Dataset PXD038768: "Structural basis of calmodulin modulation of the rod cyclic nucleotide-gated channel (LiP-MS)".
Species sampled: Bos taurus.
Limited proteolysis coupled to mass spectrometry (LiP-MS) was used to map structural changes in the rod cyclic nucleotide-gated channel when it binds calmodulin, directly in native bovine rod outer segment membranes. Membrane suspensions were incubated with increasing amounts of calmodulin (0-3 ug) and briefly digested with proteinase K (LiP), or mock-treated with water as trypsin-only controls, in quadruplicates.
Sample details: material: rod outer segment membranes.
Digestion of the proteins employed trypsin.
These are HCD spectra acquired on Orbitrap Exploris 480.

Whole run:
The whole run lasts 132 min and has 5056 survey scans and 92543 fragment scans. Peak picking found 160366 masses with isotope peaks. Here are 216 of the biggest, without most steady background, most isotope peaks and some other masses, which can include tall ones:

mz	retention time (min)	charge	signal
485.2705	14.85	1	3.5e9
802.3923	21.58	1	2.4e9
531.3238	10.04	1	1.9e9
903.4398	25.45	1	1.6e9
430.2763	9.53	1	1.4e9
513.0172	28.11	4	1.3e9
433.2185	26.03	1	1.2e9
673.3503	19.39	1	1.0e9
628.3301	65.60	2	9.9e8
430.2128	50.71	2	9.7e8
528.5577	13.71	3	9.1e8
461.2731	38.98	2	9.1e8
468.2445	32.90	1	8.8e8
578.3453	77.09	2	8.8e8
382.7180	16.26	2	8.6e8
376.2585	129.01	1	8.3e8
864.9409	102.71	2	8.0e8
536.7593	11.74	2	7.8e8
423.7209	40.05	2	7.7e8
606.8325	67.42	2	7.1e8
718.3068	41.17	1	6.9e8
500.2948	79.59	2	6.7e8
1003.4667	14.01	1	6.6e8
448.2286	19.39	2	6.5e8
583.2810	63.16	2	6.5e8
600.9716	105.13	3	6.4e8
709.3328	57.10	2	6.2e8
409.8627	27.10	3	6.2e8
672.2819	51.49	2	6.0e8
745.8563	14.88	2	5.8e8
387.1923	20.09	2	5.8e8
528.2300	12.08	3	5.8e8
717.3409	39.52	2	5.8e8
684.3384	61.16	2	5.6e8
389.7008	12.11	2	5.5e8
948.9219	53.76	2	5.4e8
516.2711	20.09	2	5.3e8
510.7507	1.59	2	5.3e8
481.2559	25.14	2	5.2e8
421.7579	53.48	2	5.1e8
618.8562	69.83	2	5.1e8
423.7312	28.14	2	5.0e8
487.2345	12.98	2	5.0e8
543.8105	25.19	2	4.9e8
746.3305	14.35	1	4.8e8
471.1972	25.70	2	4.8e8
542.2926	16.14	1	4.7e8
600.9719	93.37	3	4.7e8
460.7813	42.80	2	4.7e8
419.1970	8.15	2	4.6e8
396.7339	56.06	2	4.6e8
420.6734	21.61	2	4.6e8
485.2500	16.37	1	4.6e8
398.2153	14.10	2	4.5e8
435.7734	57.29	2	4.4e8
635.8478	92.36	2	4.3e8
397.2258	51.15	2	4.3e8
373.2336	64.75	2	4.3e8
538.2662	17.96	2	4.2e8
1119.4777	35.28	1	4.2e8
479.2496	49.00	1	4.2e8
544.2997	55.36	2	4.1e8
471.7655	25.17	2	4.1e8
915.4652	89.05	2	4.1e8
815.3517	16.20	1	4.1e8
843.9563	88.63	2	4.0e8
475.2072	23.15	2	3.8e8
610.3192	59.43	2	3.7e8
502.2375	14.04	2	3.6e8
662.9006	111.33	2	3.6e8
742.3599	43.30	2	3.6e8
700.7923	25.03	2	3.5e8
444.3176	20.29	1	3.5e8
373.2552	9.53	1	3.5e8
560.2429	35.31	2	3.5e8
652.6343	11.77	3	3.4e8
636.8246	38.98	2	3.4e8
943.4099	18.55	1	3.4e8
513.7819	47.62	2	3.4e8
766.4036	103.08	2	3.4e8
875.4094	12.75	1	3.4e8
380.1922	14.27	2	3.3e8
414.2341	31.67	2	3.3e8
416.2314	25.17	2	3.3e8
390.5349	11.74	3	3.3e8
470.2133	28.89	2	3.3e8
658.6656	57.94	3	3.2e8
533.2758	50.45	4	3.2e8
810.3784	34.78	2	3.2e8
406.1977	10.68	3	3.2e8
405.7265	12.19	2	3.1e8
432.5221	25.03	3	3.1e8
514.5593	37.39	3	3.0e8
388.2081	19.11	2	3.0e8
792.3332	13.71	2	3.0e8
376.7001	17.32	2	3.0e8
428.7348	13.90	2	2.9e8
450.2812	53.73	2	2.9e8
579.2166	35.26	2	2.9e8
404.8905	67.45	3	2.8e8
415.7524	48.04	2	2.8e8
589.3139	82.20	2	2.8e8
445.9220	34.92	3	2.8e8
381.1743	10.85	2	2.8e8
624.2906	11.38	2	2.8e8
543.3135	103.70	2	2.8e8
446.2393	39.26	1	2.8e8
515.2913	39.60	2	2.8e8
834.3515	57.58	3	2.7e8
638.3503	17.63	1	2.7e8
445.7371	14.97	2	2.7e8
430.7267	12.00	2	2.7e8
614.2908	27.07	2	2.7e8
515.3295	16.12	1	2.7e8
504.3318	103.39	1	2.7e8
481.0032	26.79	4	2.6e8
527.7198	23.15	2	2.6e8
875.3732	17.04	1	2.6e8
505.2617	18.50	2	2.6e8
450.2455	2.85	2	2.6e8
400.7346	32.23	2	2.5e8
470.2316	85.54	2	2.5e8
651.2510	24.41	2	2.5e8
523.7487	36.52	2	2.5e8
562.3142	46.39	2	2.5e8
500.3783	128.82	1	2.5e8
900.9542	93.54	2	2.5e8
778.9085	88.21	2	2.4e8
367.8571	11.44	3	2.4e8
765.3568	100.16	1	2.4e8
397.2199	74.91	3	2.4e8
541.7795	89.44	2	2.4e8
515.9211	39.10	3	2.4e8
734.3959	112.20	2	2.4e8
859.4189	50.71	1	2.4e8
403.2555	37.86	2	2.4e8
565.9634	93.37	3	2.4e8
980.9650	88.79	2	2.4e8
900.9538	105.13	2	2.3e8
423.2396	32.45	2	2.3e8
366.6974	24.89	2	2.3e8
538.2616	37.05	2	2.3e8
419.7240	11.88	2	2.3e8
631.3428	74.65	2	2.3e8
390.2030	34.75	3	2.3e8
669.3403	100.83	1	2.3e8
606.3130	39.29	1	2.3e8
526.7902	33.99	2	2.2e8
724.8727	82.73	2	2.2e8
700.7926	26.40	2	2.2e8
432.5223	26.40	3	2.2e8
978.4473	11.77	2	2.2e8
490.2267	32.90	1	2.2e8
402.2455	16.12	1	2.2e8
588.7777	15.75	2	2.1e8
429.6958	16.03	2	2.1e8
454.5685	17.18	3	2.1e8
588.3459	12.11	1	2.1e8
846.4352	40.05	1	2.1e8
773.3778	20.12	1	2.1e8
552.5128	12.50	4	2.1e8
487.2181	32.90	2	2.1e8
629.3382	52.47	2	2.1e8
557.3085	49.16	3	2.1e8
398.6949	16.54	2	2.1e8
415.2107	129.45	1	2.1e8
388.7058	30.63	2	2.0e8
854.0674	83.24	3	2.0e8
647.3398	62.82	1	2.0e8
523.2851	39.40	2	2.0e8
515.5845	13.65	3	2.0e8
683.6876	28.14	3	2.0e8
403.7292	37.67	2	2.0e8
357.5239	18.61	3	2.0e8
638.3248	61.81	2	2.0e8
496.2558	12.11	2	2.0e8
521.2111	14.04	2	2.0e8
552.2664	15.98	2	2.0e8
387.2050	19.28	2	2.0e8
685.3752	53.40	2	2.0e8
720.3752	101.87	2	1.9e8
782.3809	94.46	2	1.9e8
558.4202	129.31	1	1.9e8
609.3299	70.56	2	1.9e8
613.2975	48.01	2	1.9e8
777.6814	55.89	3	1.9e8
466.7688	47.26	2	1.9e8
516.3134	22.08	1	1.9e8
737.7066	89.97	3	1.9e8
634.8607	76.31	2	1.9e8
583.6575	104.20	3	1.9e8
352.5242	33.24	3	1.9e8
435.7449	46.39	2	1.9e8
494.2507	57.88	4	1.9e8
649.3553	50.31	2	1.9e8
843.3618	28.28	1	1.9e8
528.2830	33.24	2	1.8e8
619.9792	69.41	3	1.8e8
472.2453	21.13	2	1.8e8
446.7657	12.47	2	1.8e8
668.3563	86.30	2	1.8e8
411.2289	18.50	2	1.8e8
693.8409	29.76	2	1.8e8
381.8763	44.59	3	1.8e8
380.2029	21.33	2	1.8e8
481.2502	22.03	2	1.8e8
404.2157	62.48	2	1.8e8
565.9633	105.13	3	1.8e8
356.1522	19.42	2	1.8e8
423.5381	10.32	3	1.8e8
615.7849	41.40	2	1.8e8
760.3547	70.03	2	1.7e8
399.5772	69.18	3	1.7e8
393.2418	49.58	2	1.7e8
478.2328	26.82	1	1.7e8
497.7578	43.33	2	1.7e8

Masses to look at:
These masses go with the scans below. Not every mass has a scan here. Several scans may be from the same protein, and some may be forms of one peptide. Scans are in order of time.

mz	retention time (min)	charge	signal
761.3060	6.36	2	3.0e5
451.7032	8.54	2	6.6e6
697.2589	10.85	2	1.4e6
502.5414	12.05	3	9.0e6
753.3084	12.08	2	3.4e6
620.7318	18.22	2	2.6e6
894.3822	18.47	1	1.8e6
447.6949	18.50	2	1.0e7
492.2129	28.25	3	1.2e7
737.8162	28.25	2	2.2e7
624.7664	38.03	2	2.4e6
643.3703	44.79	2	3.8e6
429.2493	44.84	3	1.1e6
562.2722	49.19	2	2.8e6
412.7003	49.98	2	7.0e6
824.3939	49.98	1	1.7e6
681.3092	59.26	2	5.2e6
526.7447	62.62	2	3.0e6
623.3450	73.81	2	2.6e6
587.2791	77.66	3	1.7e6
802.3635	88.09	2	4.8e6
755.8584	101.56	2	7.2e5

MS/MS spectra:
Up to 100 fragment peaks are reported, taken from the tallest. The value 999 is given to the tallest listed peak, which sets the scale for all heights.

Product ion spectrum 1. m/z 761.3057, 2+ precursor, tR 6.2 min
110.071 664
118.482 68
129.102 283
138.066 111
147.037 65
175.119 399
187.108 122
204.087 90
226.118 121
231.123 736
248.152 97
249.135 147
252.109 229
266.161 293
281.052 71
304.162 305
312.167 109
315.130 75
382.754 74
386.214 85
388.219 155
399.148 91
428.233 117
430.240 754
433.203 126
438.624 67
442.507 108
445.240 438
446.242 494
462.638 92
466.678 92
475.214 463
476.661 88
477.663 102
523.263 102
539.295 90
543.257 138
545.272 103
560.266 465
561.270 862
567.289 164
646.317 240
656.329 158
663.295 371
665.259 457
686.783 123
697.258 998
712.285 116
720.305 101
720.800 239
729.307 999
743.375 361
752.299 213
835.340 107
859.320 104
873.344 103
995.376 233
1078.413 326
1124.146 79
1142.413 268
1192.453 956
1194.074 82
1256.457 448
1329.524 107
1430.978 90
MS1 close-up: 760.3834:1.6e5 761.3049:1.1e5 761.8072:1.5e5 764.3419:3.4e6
Marked peaks: imm H at 110.071, y1 at 175.119, b2-H2O at 248.152, b2-NH3 at 249.135, b2 at 266.161, y2 at 304.162, int HNM(+15.99) at 399.148, y3 at 433.203, y5 at 663.295, y11-CH4SO(2+) at 665.259, y11(2+) at 697.258, p-CH4SO(2+) at 729.307, p-H2O(2+) at 752.299, y7 at 835.340, b7 at 859.320, y8 at 995.376, y9-CH4SO at 1078.413, y9 at 1142.413, y10-CH4SO at 1192.453, y10 at 1256.457
Likeliest peptide: KHNM(+15.99)C(+57.02)GDTEEER
Assignment confidence: 99%
Lower-ranked matches: n/a
From: Glutathione S-transferase (GSTM3, Q2KIV8)

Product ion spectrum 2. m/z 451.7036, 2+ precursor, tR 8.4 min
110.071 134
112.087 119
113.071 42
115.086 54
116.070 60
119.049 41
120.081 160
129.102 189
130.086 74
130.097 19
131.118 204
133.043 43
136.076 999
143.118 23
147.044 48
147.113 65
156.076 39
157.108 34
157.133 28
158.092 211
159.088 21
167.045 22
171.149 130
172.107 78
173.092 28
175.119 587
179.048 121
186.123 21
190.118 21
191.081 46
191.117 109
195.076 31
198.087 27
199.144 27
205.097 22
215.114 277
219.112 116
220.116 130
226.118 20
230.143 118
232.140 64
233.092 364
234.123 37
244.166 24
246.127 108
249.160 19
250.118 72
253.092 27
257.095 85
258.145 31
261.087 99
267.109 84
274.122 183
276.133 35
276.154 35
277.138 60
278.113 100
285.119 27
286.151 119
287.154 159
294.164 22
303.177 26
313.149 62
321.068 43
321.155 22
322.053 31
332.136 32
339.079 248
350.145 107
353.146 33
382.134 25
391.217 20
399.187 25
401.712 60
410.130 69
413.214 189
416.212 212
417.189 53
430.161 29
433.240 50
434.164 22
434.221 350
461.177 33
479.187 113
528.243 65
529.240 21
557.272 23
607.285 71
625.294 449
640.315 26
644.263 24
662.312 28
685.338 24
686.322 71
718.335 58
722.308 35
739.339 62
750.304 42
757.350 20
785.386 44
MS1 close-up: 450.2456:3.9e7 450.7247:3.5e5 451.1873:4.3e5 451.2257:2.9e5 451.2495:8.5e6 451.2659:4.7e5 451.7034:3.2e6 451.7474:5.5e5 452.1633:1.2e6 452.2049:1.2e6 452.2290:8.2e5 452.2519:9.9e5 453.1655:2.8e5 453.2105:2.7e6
Marked peaks: imm H at 110.071, y1-H2O at 129.102, y1-NH3 at 130.086, imm Y at 136.076, y1 at 147.113, a2 at 250.118, y2-H2O at 258.145, b2-NH3 at 261.087, y2 at 276.154, b2 at 278.113, y5(2+) at 313.149, int PDH at 350.145, int DHE at 382.134, y3 at 413.214, int PDHE at 479.187, y4 at 528.243, y5-H2O at 607.285, y5 at 625.294, y6-NH3 at 722.308, y6 at 739.339
Likeliest peptide: YNPDHEK
Assignment confidence: 99%
Lower-ranked matches: n/a
From: Glutathione S-transferase (GSTM3, Q2KIV8)

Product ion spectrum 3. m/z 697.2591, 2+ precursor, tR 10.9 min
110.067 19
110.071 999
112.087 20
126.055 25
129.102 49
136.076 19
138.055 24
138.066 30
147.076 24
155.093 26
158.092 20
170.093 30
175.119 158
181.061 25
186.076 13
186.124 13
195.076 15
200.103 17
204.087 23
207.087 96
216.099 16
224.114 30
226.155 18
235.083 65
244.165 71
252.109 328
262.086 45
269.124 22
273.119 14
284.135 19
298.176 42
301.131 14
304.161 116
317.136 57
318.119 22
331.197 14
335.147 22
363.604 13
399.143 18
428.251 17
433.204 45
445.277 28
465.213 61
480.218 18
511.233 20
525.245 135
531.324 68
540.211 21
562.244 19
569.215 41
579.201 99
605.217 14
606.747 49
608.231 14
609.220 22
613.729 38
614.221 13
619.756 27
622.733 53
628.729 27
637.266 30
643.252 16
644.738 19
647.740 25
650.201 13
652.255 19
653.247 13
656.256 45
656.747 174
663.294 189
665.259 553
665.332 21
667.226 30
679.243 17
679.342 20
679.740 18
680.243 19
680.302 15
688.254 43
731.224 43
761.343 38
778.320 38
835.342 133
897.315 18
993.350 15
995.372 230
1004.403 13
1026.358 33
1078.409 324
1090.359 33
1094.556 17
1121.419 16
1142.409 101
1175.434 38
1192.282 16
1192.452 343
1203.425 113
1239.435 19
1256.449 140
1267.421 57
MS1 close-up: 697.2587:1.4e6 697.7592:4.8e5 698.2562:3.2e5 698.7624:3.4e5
Relative to scan 1, this peptide measures about 128.09 Da lighter. The peaks in common include that scan's y1, y2, y3, y5, y7, y8, y9 and y10. Moved by the same mass: that scan's b7 to 731.224 (b6 here).
Marked peaks: imm H at 110.071, imm R-NH3 at 112.087, y1-NH3 at 158.092, y1 at 175.119, a2 at 224.114, b2-NH3 at 235.083, b2 at 252.109, int NM(+15.99) at 262.086, y2 at 304.161, b3-CH4SO at 335.147, b3 at 399.143, y3 at 433.204, y4 at 562.244, y10(2+) at 628.729, y5 at 663.294, p-CH4SO(2+) at 665.259, b6-CH4SO at 667.226, p-H2O(2+) at 688.254, b6 at 731.224, y6 at 778.320, y7 at 835.342, b8-CH4SO at 897.315, y8 at 995.372, b9-CH4SO at 1026.358, y9-CH4SO at 1078.409, b9 at 1090.359, y9 at 1142.409, y10-CH4SO at 1192.452, y10-NH3 at 1239.435, y10 at 1256.449
Likeliest peptide: HNM(+15.99)C(+57.02)GDTEEER
Assignment confidence: 99%
Lower-ranked matches: n/a
From: Glutathione S-transferase (GSTM3, Q2KIV8)

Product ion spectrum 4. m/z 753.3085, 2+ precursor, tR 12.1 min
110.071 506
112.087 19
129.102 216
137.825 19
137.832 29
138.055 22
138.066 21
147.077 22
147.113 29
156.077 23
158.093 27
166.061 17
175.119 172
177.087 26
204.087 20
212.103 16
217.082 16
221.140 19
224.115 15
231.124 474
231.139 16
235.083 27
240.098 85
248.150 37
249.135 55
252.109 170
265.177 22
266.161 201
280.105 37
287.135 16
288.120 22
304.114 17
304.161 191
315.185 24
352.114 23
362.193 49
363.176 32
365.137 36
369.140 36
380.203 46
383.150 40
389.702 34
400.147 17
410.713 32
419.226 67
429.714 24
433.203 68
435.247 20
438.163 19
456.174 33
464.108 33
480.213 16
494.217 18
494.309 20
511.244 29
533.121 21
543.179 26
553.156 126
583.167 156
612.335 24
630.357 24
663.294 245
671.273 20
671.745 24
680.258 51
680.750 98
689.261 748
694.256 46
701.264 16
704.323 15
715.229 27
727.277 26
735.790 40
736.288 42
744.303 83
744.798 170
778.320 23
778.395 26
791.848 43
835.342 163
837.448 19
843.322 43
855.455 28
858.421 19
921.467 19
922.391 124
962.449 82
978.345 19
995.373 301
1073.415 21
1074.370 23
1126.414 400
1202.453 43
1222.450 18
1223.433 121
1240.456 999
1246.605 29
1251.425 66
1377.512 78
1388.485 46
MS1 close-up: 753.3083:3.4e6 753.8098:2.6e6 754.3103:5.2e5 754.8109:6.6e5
Against scan 1, the neutral mass is about 15.99 Da lighter. Shared peaks include that scan's b2, y1, y2, y3, y5, y7 and y8. Shifted by that mass, divided by the ion's charge: that scan's b7 to 843.322, y9 to 1126.414, y10 to 1240.456, y11(2+) to 689.261.
Marked peaks: imm H at 110.071, imm R-NH3 at 112.087, y1-NH3 at 158.093, y1 at 175.119, int DT at 217.082, int HN-CO at 224.115, b2-H2O at 248.150, b2-NH3 at 249.135, int HN at 252.109, b2 at 266.161, y2-NH3 at 287.135, y2 at 304.161, b3-H2O at 362.193, b3-NH3 at 363.176, b3 at 380.203, int HNM at 383.150, y3 at 433.203, b4-NH3 at 494.217, b4 at 511.244, int HNMC(+57.02) at 543.179, y5 at 663.294, b5 at 671.273, y11-H2O(2+) at 680.258, y11-NH3(2+) at 680.750, y11(2+) at 689.261, p-H2O(2+) at 744.303, p-NH3(2+) at 744.798, y6 at 778.320, y7 at 835.342, b7 at 843.322, y8-NH3 at 978.345, y8 at 995.373, b9 at 1073.415, y9 at 1126.414, b10 at 1202.453, y10-H2O at 1222.450, y10-NH3 at 1223.433, y10 at 1240.456, y11 at 1377.512
Likeliest peptide: KHNMC(+57.02)GDTEEER
Assignment confidence: 99%
Lower-ranked matches: n/a
From: Glutathione S-transferase (GSTM3, Q2KIV8)

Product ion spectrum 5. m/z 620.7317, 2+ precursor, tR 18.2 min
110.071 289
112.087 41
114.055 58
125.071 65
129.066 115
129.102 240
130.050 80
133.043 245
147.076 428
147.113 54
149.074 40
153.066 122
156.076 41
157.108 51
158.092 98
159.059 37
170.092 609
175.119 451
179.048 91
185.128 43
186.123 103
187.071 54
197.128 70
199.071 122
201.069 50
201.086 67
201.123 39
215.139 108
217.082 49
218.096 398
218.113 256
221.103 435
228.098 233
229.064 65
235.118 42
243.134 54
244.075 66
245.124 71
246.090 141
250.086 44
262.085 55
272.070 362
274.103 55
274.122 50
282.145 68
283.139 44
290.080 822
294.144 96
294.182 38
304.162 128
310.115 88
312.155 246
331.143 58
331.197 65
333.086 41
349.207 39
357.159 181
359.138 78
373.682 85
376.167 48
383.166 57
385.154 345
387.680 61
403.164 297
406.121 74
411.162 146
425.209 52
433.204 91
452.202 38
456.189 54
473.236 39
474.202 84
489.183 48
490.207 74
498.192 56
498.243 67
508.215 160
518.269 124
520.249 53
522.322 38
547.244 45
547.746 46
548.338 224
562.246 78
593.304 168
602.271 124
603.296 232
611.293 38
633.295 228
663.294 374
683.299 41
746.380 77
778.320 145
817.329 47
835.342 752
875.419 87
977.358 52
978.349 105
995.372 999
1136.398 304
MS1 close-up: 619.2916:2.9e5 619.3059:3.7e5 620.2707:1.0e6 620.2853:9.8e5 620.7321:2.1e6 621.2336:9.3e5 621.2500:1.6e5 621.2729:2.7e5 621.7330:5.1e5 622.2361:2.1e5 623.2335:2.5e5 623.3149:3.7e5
Relative to scan 4, this peptide measures about 265.15 Da lighter. The peaks in common include that scan's y1, y2, y3, y5, y6, y7 and y8. Shifted by that mass: scan 4's b4 to 246.090 (b2 here), b5 to 406.121 (b3 here).
Marked peaks: imm R-NH3 at 112.087, imm C(cam) at 133.043, y1-H2O at 157.108, y1-NH3 at 158.092, y1 at 175.119, a2 at 218.096, b2-NH3 at 229.064, b2 at 246.090, int GDT at 274.103, y2 at 304.162, int C(+57.02)GD at 333.086, b3 at 406.121, y3 at 433.204, y8-H2O(2+) at 489.183, y8(2+) at 498.192, y4 at 562.246, y5 at 663.294, y6 at 778.320, y7-H2O at 817.329, y7 at 835.342, y8-H2O at 977.358, y8-NH3 at 978.349, y8 at 995.372
Likeliest peptide: NMC(+57.02)GDTEEER
Assignment confidence: 99%
Lower-ranked matches: n/a
From: Glutathione S-transferase (GSTM3, Q2KIV8)

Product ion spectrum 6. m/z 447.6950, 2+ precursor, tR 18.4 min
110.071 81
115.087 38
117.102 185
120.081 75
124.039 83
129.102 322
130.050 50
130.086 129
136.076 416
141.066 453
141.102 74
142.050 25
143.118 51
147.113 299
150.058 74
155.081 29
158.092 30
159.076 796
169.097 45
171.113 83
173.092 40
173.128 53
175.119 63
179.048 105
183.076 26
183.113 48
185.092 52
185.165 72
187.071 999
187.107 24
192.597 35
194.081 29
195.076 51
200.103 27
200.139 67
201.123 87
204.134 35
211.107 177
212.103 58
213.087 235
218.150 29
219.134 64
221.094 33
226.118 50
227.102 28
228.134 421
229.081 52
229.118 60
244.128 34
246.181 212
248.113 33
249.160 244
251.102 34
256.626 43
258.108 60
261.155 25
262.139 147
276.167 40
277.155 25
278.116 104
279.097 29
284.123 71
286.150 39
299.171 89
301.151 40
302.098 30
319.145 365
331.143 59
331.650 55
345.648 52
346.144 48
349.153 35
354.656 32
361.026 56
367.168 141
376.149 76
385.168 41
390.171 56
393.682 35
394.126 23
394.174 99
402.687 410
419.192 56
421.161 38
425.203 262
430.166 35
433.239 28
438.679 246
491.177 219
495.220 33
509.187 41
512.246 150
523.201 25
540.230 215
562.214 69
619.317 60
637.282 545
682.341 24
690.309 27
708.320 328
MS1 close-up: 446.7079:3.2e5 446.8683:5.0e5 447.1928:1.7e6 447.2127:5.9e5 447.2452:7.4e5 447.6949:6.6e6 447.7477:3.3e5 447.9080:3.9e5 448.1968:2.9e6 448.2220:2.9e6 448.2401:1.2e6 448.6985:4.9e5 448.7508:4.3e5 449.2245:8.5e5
Marked peaks: y1-H2O at 129.102, y1-NH3 at 130.086, imm Y at 136.076, int AP-CO at 141.102, y1 at 147.113, a2 at 159.076, int AP at 169.097, int PD-CO at 185.092, b2 at 187.071, int PD at 213.087, y2-H2O at 244.128, int DY-CO at 251.102, b3 at 258.108, y2 at 262.139, int DY at 279.097, int APD at 284.123, y5(2+) at 319.145, int PDY at 376.149, int DYD at 394.126, y3 at 425.203, int PDYD at 491.177, y4-NH3 at 523.201, y4 at 540.230, y5 at 637.282, y6-H2O at 690.309, y6 at 708.320
Likeliest peptide: GEAPDYDK
Assignment confidence: 99%
Lower-ranked matches: n/a
From: Glutathione S-transferase (GSTM3, Q2KIV8)

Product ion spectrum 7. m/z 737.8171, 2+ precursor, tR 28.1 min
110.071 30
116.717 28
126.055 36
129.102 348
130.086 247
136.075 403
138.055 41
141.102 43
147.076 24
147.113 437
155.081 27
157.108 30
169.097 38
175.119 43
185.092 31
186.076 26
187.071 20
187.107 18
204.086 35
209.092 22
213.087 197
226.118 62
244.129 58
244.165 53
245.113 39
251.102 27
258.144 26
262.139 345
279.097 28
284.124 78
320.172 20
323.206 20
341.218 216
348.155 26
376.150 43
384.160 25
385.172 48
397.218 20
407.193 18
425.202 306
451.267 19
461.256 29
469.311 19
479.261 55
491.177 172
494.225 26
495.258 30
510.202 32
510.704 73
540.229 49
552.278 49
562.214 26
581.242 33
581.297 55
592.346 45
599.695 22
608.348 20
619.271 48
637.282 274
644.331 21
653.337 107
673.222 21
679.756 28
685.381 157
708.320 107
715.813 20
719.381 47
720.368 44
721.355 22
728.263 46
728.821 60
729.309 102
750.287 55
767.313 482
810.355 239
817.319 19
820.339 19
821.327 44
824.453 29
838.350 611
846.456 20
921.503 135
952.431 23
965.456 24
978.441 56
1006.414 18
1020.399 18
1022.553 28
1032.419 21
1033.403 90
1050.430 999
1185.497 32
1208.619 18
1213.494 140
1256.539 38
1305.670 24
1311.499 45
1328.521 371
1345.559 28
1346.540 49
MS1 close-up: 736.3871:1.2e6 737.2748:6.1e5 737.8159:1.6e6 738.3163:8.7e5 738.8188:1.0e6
Compared with scan 6, this peptide measures about 580.24 Da heavier. Recurring here: scan 6's y1, y2, y3, y4, y5 and y6. Shifted by that mass: that scan's b2 to 767.313 (b6 here), b3 to 838.350 (b7 here).
Marked peaks: y1-H2O at 129.102, y1-NH3 at 130.086, imm Y at 136.075, int AP-CO at 141.102, y1 at 147.113, int AP at 169.097, int PD-CO at 185.092, int GE at 187.071, int PD at 213.087, y2-H2O at 244.129, y2-NH3 at 245.113, int DY-CO at 251.102, y2 at 262.139, int DY at 279.097, int APD at 284.124, b2 at 320.172, int PDY at 376.150, b6(2+) at 384.160, y3-H2O at 407.193, y3 at 425.202, int PDYD at 491.177, y4 at 540.229, y5-H2O at 619.271, y5 at 637.282, y6 at 708.320, p-NH3(2+) at 729.309, b6-NH3 at 750.287, b6 at 767.313, a7 at 810.355, b7-H2O at 820.339, b7-NH3 at 821.327, b7 at 838.350, b9-H2O at 1032.419, b9-NH3 at 1033.403, b9 at 1050.430, a10 at 1185.497, b10 at 1213.494, b11-NH3 at 1311.499, b11 at 1328.521
Likeliest peptide: RYTC(+57.02)GEAPDYDK
Assignment confidence: 99%
Lower-ranked matches: n/a
From: Glutathione S-transferase (GSTM3, Q2KIV8)

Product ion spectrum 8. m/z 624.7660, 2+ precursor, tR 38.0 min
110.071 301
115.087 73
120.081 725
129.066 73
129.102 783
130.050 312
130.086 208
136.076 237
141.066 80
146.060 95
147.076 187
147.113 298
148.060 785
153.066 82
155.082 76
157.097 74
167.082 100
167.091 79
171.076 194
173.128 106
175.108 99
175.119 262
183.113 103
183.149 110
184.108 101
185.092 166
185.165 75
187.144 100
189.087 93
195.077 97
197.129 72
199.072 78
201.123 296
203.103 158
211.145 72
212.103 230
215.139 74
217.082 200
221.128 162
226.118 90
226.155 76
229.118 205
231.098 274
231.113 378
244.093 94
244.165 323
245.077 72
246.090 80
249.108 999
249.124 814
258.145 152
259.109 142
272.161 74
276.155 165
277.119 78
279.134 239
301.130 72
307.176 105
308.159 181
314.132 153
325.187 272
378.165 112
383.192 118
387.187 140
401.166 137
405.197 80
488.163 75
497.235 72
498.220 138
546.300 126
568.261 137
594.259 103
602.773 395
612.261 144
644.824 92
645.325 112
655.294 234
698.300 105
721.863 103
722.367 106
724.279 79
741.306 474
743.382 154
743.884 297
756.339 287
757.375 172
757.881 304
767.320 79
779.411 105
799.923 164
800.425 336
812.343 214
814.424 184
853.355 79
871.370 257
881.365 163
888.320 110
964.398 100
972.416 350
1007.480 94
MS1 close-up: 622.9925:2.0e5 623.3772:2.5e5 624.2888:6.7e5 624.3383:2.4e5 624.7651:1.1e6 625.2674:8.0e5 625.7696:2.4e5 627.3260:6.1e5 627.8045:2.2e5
Marked peaks: imm F at 120.081, y1-H2O at 129.102, y1-NH3 at 130.086, imm Y at 136.076, y1 at 147.113, a2 at 249.124, y2-H2O at 258.145, b2-H2O at 259.109, y2 at 276.155, b2 at 277.119, b3 at 378.165, y3-H2O at 387.187, y3 at 405.197, y4 at 568.261, y5 at 655.294, y6 at 756.339, y7-H2O at 853.355, y7 at 871.370, y8 at 972.416
Likeliest peptide: EFTDTSYEEK
Assignment confidence: 99%
Lower-ranked matches: n/a
From: Glutathione S-transferase (GSTM3, Q2KIV8)

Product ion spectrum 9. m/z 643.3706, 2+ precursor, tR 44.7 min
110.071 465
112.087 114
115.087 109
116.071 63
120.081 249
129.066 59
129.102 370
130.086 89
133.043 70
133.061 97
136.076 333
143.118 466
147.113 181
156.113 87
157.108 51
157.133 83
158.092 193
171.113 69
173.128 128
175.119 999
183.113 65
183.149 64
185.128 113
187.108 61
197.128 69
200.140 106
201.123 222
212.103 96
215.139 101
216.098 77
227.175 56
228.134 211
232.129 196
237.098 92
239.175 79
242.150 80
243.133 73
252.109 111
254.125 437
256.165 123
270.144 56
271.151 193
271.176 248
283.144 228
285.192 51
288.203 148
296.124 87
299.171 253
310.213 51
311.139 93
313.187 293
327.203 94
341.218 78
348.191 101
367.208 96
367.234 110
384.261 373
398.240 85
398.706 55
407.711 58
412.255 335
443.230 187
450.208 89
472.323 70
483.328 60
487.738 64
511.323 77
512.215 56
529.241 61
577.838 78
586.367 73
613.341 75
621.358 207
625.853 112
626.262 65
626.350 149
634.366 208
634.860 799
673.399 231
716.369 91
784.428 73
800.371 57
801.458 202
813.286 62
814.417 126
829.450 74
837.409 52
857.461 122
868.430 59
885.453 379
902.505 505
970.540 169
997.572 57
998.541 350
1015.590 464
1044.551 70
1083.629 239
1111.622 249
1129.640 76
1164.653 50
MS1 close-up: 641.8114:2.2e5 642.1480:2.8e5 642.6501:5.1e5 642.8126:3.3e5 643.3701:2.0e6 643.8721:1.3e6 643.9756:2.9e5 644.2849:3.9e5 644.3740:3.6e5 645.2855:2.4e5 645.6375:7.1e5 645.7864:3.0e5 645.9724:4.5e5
Marked peaks: imm R-NH3 at 112.087, y1-H2O at 157.108, int AI-CO at 157.133, y1-NH3 at 158.092, y1 at 175.119, int AI at 185.128, int LT-H2O at 197.128, int LT at 215.139, int QS at 216.098, int IL at 227.175, b2-NH3 at 254.125, b2 at 271.151, y2-NH3 at 271.176, y2 at 288.203, int NAI at 299.171, b3-NH3 at 367.208, y3-NH3 at 384.261, b7-H2O(2+) at 398.706, b7(2+) at 407.711, int NAIL at 412.255, b8(2+) at 443.230, y4 at 472.323, y10-NH3(2+) at 577.838, y5 at 586.367, b5 at 613.341, p-H2O(2+) at 634.366, p-NH3(2+) at 634.860, y6 at 673.399, y7-NH3 at 784.428, y7 at 801.458, b7 at 814.417, a8 at 857.461, b8-NH3 at 868.430, b8 at 885.453, y8 at 902.505, a9 at 970.540, y9-H2O at 997.572, b9 at 998.541, y9 at 1015.590, a10 at 1083.629, b10 at 1111.622
Likeliest peptide: NRLTQSNAILR
Assignment confidence: 99%
Lower-ranked matches: n/a
From: Glutathione S-transferase (GSTM3, Q2KIV8)

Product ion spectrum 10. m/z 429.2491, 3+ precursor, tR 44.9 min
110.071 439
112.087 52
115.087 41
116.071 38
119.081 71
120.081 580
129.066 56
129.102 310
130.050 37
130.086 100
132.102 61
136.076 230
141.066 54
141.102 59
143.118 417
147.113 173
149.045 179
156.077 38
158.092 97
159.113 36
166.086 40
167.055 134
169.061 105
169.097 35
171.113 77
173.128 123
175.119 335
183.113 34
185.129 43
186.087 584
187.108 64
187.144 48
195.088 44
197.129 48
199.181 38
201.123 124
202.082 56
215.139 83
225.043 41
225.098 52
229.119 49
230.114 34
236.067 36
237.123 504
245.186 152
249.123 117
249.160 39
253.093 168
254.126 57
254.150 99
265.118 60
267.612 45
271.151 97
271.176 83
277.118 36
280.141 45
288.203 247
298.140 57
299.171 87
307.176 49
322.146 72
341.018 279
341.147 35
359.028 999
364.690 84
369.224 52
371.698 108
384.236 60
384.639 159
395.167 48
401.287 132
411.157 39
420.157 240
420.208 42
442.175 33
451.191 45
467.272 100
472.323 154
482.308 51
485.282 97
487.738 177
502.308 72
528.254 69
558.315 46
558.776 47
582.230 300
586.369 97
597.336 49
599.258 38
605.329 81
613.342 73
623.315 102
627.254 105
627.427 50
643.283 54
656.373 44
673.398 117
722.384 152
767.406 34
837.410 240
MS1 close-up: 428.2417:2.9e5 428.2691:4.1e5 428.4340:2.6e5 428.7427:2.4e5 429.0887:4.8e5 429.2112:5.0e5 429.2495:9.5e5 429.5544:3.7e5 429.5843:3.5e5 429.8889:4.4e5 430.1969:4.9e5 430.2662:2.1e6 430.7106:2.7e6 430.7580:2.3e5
The same neutral mass as scan 9, at another charge and at about the same time. Recurring here: that scan's b2, b5, y1, y2, y4, y5 and y6.
Marked peaks: imm R-NH3 at 112.087, y1-NH3 at 158.092, y1 at 175.119, b2-NH3 at 254.126, b2 at 271.151, y2-NH3 at 271.176, y2 at 288.203, b5(2+) at 307.176, b3 at 384.236, y3 at 401.287, b4-H2O at 467.272, y4 at 472.323, b4 at 485.282, y5 at 586.369, b5 at 613.342, y6-NH3 at 656.373, y6 at 673.398
Likeliest peptide: NRLTQSNAILR
Assignment confidence: 99%
Lower-ranked matches: n/a
From: Glutathione S-transferase (GSTM3, Q2KIV8)

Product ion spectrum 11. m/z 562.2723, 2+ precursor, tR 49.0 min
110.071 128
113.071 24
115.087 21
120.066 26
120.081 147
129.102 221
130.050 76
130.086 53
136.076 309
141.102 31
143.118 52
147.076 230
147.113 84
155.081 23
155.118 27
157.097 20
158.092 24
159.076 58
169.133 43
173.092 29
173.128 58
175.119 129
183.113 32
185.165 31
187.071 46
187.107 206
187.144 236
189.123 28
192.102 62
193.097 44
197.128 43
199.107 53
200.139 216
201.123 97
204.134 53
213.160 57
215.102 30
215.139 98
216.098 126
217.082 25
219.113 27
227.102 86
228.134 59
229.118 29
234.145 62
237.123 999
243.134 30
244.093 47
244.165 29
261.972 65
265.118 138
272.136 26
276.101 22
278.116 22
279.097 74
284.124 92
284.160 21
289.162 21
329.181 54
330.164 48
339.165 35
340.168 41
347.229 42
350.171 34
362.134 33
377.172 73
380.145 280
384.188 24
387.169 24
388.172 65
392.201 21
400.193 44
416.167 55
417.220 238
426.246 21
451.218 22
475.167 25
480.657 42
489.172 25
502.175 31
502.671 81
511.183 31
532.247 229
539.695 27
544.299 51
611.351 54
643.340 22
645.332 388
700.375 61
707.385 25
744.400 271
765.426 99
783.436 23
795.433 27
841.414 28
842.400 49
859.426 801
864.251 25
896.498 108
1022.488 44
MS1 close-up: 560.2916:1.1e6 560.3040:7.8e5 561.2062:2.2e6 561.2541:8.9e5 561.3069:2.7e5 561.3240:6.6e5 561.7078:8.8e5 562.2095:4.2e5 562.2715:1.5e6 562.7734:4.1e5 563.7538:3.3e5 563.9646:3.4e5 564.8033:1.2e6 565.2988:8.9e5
Marked peaks: imm Y at 136.076, y1-NH3 at 158.092, y1 at 175.119, int VL-CO at 185.165, int DV-CO at 187.107, int LD-CO at 201.123, int VL at 213.160, int DV at 215.102, int DQ-CO at 216.098, int LD at 229.118, a2 at 237.123, int DQ at 244.093, b2 at 265.118, y2-NH3 at 272.136, int YD at 279.097, y2 at 289.162, b3-H2O at 362.134, b3 at 380.145, y3-NH3 at 400.193, y3 at 417.220, y4 at 532.247, y5 at 645.332, y6 at 744.400, y7-H2O at 841.414, y7-NH3 at 842.400, y7 at 859.426, y8 at 1022.488
Likeliest peptide: TYDVLDQNR
Assignment confidence: 99%
Lower-ranked matches: n/a
From: Glutathione S-transferase (GSTM3, Q2KIV8)

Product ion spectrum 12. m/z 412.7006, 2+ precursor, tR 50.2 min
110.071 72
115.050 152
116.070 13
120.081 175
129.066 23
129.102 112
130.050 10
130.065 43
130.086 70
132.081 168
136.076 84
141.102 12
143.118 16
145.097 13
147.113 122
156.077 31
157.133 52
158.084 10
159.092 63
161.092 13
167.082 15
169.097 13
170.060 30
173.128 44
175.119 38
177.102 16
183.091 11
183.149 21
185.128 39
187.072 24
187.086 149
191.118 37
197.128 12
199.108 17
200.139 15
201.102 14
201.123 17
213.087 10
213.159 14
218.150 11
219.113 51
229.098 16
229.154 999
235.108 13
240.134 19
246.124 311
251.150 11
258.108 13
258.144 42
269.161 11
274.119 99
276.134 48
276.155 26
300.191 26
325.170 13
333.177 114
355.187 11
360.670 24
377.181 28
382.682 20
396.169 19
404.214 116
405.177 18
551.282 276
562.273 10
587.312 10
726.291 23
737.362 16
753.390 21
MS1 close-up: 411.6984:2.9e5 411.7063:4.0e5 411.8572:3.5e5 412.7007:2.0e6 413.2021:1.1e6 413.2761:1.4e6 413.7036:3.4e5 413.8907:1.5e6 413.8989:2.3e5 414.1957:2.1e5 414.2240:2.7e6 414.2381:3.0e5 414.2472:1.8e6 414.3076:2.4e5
Marked peaks: imm F at 120.081, y1-H2O at 129.102, y1-NH3 at 130.086, y1 at 147.113, imm W at 159.092, a2 at 246.124, int AGE at 258.108, y2-H2O at 258.144, b2 at 274.119, int FAG at 276.134, y2 at 276.155, y3 at 333.177, y6-NH3(2+) at 360.670, y4 at 404.214, int FAGE at 405.177, y5 at 551.282, y6 at 737.362
Likeliest peptide: SWFAGEK
Assignment confidence: 99%
Lower-ranked matches: n/a
From: Glutathione S-transferase (GSTM3, Q2KIV8)

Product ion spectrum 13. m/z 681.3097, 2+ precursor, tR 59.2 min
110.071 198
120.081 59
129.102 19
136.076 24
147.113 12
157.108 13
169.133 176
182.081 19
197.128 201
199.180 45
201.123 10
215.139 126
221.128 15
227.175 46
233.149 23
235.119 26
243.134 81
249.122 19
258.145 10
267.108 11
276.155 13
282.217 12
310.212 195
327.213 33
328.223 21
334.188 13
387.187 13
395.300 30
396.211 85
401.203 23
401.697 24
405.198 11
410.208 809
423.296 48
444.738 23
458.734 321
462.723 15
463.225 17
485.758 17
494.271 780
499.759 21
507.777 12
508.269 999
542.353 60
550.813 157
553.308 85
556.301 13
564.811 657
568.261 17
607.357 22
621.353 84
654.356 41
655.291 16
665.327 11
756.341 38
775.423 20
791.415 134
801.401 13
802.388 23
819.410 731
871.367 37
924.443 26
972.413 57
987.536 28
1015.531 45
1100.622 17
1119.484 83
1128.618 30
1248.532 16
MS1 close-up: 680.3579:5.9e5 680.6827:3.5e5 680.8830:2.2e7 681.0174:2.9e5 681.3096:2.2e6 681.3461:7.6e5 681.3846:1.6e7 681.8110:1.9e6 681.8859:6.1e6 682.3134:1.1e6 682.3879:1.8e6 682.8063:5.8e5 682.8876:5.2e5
Against scan 8, this peptide measures about 113.09 Da heavier. The peaks in common include scan 8's y1, y2, y3, y4, y5, y6, y7 and y8.
Marked peaks: imm F at 120.081, y1-H2O at 129.102, imm Y at 136.076, y1 at 147.113, a2 at 215.139, b2 at 243.134, y2-H2O at 258.145, y2 at 276.155, y3-H2O at 387.187, y3 at 405.198, y4 at 568.261, y5 at 655.291, y6 at 756.341, y7 at 871.367, y8 at 972.413, y9 at 1119.484, y10 at 1248.532
Likeliest peptide: LEFTDTSYEEK
Assignment confidence: 90%
Lower-ranked matches: n/a
From: Glutathione S-transferase (GSTM3, Q2KIV8)

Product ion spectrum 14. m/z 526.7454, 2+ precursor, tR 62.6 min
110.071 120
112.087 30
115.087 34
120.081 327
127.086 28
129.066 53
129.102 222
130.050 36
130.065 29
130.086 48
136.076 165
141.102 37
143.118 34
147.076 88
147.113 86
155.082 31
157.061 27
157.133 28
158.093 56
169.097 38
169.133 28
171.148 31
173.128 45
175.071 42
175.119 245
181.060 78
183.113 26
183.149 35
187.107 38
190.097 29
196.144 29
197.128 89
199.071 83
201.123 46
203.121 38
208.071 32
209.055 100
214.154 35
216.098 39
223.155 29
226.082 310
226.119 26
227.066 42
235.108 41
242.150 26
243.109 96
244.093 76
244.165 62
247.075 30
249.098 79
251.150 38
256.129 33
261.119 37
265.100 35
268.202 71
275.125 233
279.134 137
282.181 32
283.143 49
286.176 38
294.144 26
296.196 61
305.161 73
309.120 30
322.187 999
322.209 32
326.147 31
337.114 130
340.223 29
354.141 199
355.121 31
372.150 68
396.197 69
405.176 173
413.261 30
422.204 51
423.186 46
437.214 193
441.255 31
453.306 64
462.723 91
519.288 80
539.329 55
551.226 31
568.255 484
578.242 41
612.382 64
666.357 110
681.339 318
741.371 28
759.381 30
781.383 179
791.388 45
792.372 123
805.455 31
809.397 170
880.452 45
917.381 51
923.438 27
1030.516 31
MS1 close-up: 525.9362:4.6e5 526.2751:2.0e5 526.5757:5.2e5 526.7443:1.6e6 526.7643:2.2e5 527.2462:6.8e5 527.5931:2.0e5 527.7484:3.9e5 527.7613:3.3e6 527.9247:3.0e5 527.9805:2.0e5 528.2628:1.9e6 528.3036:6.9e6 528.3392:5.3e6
Marked peaks: imm R-NH3 at 112.087, imm F at 120.081, y1-NH3 at 158.093, y1 at 175.119, int QI-CO at 214.154, a2 at 216.098, b2-H2O at 226.082, b2-NH3 at 227.066, int QI at 242.150, int NQ at 243.109, b2 at 244.093, int MD at 247.075, y2-NH3 at 305.161, y2 at 322.187, b3-H2O at 354.141, b3-NH3 at 355.121, b3 at 372.150, y6-H2O(2+) at 396.197, y3 at 437.214, y4-NH3 at 551.226, y4 at 568.255, y5 at 681.339, y6-H2O at 791.388, y6-NH3 at 792.372, y6 at 809.397, y7 at 923.438
Likeliest peptide: ENQIMDFR
Assignment confidence: 99%
Lower-ranked matches: n/a
From: Glutathione S-transferase (GSTM3, Q2KIV8)

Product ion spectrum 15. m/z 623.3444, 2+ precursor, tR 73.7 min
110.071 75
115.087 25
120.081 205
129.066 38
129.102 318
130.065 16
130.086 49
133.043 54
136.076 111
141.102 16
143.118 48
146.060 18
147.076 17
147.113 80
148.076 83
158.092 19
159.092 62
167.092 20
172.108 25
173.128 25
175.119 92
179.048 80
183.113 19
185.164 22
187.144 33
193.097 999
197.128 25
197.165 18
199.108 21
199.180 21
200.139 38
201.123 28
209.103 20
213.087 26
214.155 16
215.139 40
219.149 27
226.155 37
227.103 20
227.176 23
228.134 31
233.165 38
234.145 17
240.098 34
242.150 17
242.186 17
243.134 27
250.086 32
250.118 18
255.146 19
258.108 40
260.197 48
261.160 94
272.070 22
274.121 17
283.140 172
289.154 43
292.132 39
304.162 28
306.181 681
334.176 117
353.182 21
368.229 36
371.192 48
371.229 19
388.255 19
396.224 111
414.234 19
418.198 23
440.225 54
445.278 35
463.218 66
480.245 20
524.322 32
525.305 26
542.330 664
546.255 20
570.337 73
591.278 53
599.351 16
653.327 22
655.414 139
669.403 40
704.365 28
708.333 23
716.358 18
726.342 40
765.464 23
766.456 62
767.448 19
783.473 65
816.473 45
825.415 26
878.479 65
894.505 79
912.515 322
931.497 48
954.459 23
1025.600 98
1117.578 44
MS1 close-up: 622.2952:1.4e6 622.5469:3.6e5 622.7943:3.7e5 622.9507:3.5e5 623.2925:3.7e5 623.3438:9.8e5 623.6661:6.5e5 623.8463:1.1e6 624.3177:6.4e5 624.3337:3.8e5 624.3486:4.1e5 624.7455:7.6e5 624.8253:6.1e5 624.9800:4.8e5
Marked peaks: y1-H2O at 129.102, y1-NH3 at 130.086, imm Y at 136.076, y1 at 147.113, a1 at 193.097, int QL-CO at 214.155, int LE-CO at 215.139, int EQ-H2O at 240.098, int QL at 242.150, y2-H2O at 242.186, int LE at 243.134, int EQ at 258.108, y2 at 260.197, int PGQ at 283.140, a2 at 306.181, b2 at 334.176, int LEQ-H2O at 353.182, int LEQ at 371.192, y3-NH3 at 371.229, y3 at 388.255, int QLPG at 396.224, y4 at 445.278, b3 at 463.218, y5-NH3 at 525.305, y5 at 542.330, b4 at 591.278, y6 at 655.414, b5 at 704.365, y7 at 783.473, y8-H2O at 894.505, y8 at 912.515, y9 at 1025.600
Likeliest peptide: (+57.02)-YLEQLPGQLK
Assignment confidence: 90%
Lower-ranked matches: n/a
From: Glutathione S-transferase (GSTM3, Q2KIV8)

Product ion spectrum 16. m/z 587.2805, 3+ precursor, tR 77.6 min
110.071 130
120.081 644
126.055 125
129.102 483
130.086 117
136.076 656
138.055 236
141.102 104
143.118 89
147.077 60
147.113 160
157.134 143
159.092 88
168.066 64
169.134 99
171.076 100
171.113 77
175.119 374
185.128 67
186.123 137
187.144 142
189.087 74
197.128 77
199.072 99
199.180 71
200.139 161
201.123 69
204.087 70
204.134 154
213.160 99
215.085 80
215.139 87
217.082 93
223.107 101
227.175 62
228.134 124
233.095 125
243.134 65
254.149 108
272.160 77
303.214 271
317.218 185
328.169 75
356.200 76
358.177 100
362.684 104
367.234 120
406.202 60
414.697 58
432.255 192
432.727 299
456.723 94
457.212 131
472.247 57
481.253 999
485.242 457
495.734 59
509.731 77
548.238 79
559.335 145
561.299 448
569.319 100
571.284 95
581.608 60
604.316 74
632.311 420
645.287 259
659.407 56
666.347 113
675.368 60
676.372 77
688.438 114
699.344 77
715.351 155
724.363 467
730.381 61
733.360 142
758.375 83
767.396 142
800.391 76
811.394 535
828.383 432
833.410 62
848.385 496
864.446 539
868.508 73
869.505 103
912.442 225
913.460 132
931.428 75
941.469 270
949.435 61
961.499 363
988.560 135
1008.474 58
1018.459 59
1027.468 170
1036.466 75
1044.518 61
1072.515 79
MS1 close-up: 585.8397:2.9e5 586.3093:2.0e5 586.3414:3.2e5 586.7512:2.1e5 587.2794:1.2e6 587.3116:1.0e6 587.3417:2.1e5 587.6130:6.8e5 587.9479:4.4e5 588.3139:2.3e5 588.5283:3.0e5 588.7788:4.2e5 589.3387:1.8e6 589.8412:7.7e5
Marked peaks: imm F at 120.081, imm Y at 136.076, y1 at 175.119, b2-CH4SO at 197.128, y2 at 303.214, b3-H2O at 356.200, y5(2+) at 362.684, y6(2+) at 406.202, y3 at 432.255, y7(2+) at 456.723, b4 at 485.242, y4 at 561.299, p-NH3(3+) at 581.608, a5 at 604.316, b5 at 632.311, b6-H2O at 715.351, y5 at 724.363, b6 at 733.360, y6 at 811.394, b7 at 848.385, y7 at 912.442, b8-H2O at 931.428, b8 at 949.435, a9 at 1008.474, b9-H2O at 1018.459, y8 at 1027.468, b9 at 1036.466
Likeliest peptide: M(+15.99)LLE(-18.01)FTDTSYEEKR
Assignment confidence: 65%
Lower-ranked matches: M(+15.99)LLEFT(-18.01)DTSYEEKR (confidence 15%)
From: Glutathione S-transferase (GSTM3, Q2KIV8), if the peptide is right

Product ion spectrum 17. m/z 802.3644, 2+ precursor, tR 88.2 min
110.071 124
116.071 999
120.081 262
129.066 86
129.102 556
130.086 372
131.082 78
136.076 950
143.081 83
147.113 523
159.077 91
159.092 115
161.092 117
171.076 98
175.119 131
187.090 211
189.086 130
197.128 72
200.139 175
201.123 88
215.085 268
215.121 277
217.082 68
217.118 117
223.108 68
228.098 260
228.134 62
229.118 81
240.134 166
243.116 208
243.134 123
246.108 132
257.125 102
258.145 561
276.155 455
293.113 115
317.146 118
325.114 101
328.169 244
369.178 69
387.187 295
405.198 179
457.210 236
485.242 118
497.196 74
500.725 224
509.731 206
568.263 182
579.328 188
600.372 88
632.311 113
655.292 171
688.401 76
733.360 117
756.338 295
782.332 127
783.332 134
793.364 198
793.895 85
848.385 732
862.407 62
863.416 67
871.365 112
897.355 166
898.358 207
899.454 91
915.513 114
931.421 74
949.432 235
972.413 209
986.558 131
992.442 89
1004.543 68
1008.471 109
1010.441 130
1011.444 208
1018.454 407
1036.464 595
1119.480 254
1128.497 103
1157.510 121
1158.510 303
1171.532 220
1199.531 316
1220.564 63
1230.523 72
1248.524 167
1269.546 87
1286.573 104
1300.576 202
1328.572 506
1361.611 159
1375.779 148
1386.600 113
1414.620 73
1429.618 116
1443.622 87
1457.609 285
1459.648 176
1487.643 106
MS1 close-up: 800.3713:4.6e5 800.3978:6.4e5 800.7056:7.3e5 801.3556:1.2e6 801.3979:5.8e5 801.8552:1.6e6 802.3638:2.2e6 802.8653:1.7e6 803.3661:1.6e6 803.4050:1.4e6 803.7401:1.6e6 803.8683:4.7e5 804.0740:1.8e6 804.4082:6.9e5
Marked peaks: none
Likeliest peptide: no confident match

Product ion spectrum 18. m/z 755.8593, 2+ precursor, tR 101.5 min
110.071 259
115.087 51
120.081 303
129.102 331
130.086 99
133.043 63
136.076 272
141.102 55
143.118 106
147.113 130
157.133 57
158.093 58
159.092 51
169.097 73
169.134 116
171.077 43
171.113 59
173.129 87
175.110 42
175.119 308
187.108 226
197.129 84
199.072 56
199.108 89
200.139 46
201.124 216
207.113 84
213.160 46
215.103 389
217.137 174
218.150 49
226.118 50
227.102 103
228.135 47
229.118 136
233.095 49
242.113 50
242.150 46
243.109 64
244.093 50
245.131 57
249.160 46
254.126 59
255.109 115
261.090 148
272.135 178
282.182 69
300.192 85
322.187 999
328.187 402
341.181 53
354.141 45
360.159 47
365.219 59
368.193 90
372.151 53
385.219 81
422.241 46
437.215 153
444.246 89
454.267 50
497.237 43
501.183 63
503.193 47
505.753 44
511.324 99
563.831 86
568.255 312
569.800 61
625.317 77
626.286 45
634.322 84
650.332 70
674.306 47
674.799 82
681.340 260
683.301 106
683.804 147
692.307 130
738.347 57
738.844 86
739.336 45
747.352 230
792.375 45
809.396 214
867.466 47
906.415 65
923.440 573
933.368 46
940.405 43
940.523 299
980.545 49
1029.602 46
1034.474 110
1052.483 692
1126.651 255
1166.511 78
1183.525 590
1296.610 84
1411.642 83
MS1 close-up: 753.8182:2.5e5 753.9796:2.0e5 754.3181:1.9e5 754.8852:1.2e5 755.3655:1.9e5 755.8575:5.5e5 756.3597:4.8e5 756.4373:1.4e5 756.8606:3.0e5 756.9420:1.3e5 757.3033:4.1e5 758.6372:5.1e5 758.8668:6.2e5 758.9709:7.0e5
Compared with scan 14, this peptide measures about 458.23 Da heavier. Shared peaks include scan 14's y1, y2, y3, y4, y5, y6 and y7.
Marked peaks: imm F at 120.081, y1-NH3 at 158.093, y1 at 175.119, a2 at 187.108, int DI-CO at 201.124, b2 at 215.103, int IM-CO at 217.137, int DI at 229.118, int ME-CO at 233.095, int QI at 242.150, int NQ at 243.109, int EN at 244.093, int IM at 245.131, int ME at 261.090, a3 at 300.192, y2 at 322.187, b3 at 328.187, int ENQ-H2O at 354.141, int DIM at 360.159, int ENQ at 372.151, y3 at 437.215, int MENQ at 503.193, y4 at 568.255, y5 at 681.340, y6-NH3 at 792.375, y6 at 809.396, y7-NH3 at 906.415, y7 at 923.440, y8-H2O at 1034.474, y8 at 1052.483, y9 at 1183.525, y10 at 1296.610, y11 at 1411.642
Likeliest peptide: VDIMENQIMDFR
Assignment confidence: 90%
Lower-ranked matches: n/a
From: Glutathione S-transferase (GSTM3, Q2KIV8)

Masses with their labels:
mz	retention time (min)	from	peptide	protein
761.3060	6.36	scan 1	KHNM(+15.99)C(+57.02)GDTEEER	GSTM3
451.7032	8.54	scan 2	YNPDHEK	GSTM3
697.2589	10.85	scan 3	HNM(+15.99)C(+57.02)GDTEEER	GSTM3
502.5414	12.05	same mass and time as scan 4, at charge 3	KHNMC(+57.02)GDTEEER	GSTM3
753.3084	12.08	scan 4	KHNMC(+57.02)GDTEEER	GSTM3
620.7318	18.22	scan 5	NMC(+57.02)GDTEEER	GSTM3
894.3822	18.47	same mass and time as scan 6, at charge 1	GEAPDYDK	GSTM3
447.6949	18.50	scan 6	GEAPDYDK	GSTM3
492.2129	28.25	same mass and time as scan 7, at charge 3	RYTC(+57.02)GEAPDYDK	GSTM3
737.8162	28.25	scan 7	RYTC(+57.02)GEAPDYDK	GSTM3
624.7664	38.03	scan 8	EFTDTSYEEK	GSTM3
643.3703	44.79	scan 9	NRLTQSNAILR	GSTM3
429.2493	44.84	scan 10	NRLTQSNAILR	GSTM3
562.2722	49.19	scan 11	TYDVLDQNR	GSTM3
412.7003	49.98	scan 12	SWFAGEK	GSTM3
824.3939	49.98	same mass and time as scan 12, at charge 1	SWFAGEK	GSTM3
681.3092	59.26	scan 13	LEFTDTSYEEK	GSTM3
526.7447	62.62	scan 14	ENQIMDFR	GSTM3
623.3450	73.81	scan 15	(+57.02)-YLEQLPGQLK	GSTM3
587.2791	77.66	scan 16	M(+15.99)LLE(-18.01)FTDTSYEEKR (uncertain)	GSTM3, if the peptide is right
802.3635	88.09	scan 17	no label	-
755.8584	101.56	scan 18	VDIMENQIMDFR	GSTM3

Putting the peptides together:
- Scans 1, 2, 3, 4, 5, 6, 7, 8, 9, 10, 11, 12, 13, 14, 15 and 18: 14 peptides of Glutathione S-transferase (GSTM3, Q2KIV8). These scans cover residues 25-47, 72-82, 87-98, 101-112, 120-126, 131-140, 150-156 and 164-172 of its 225 residues. Scan 16 may belong here too.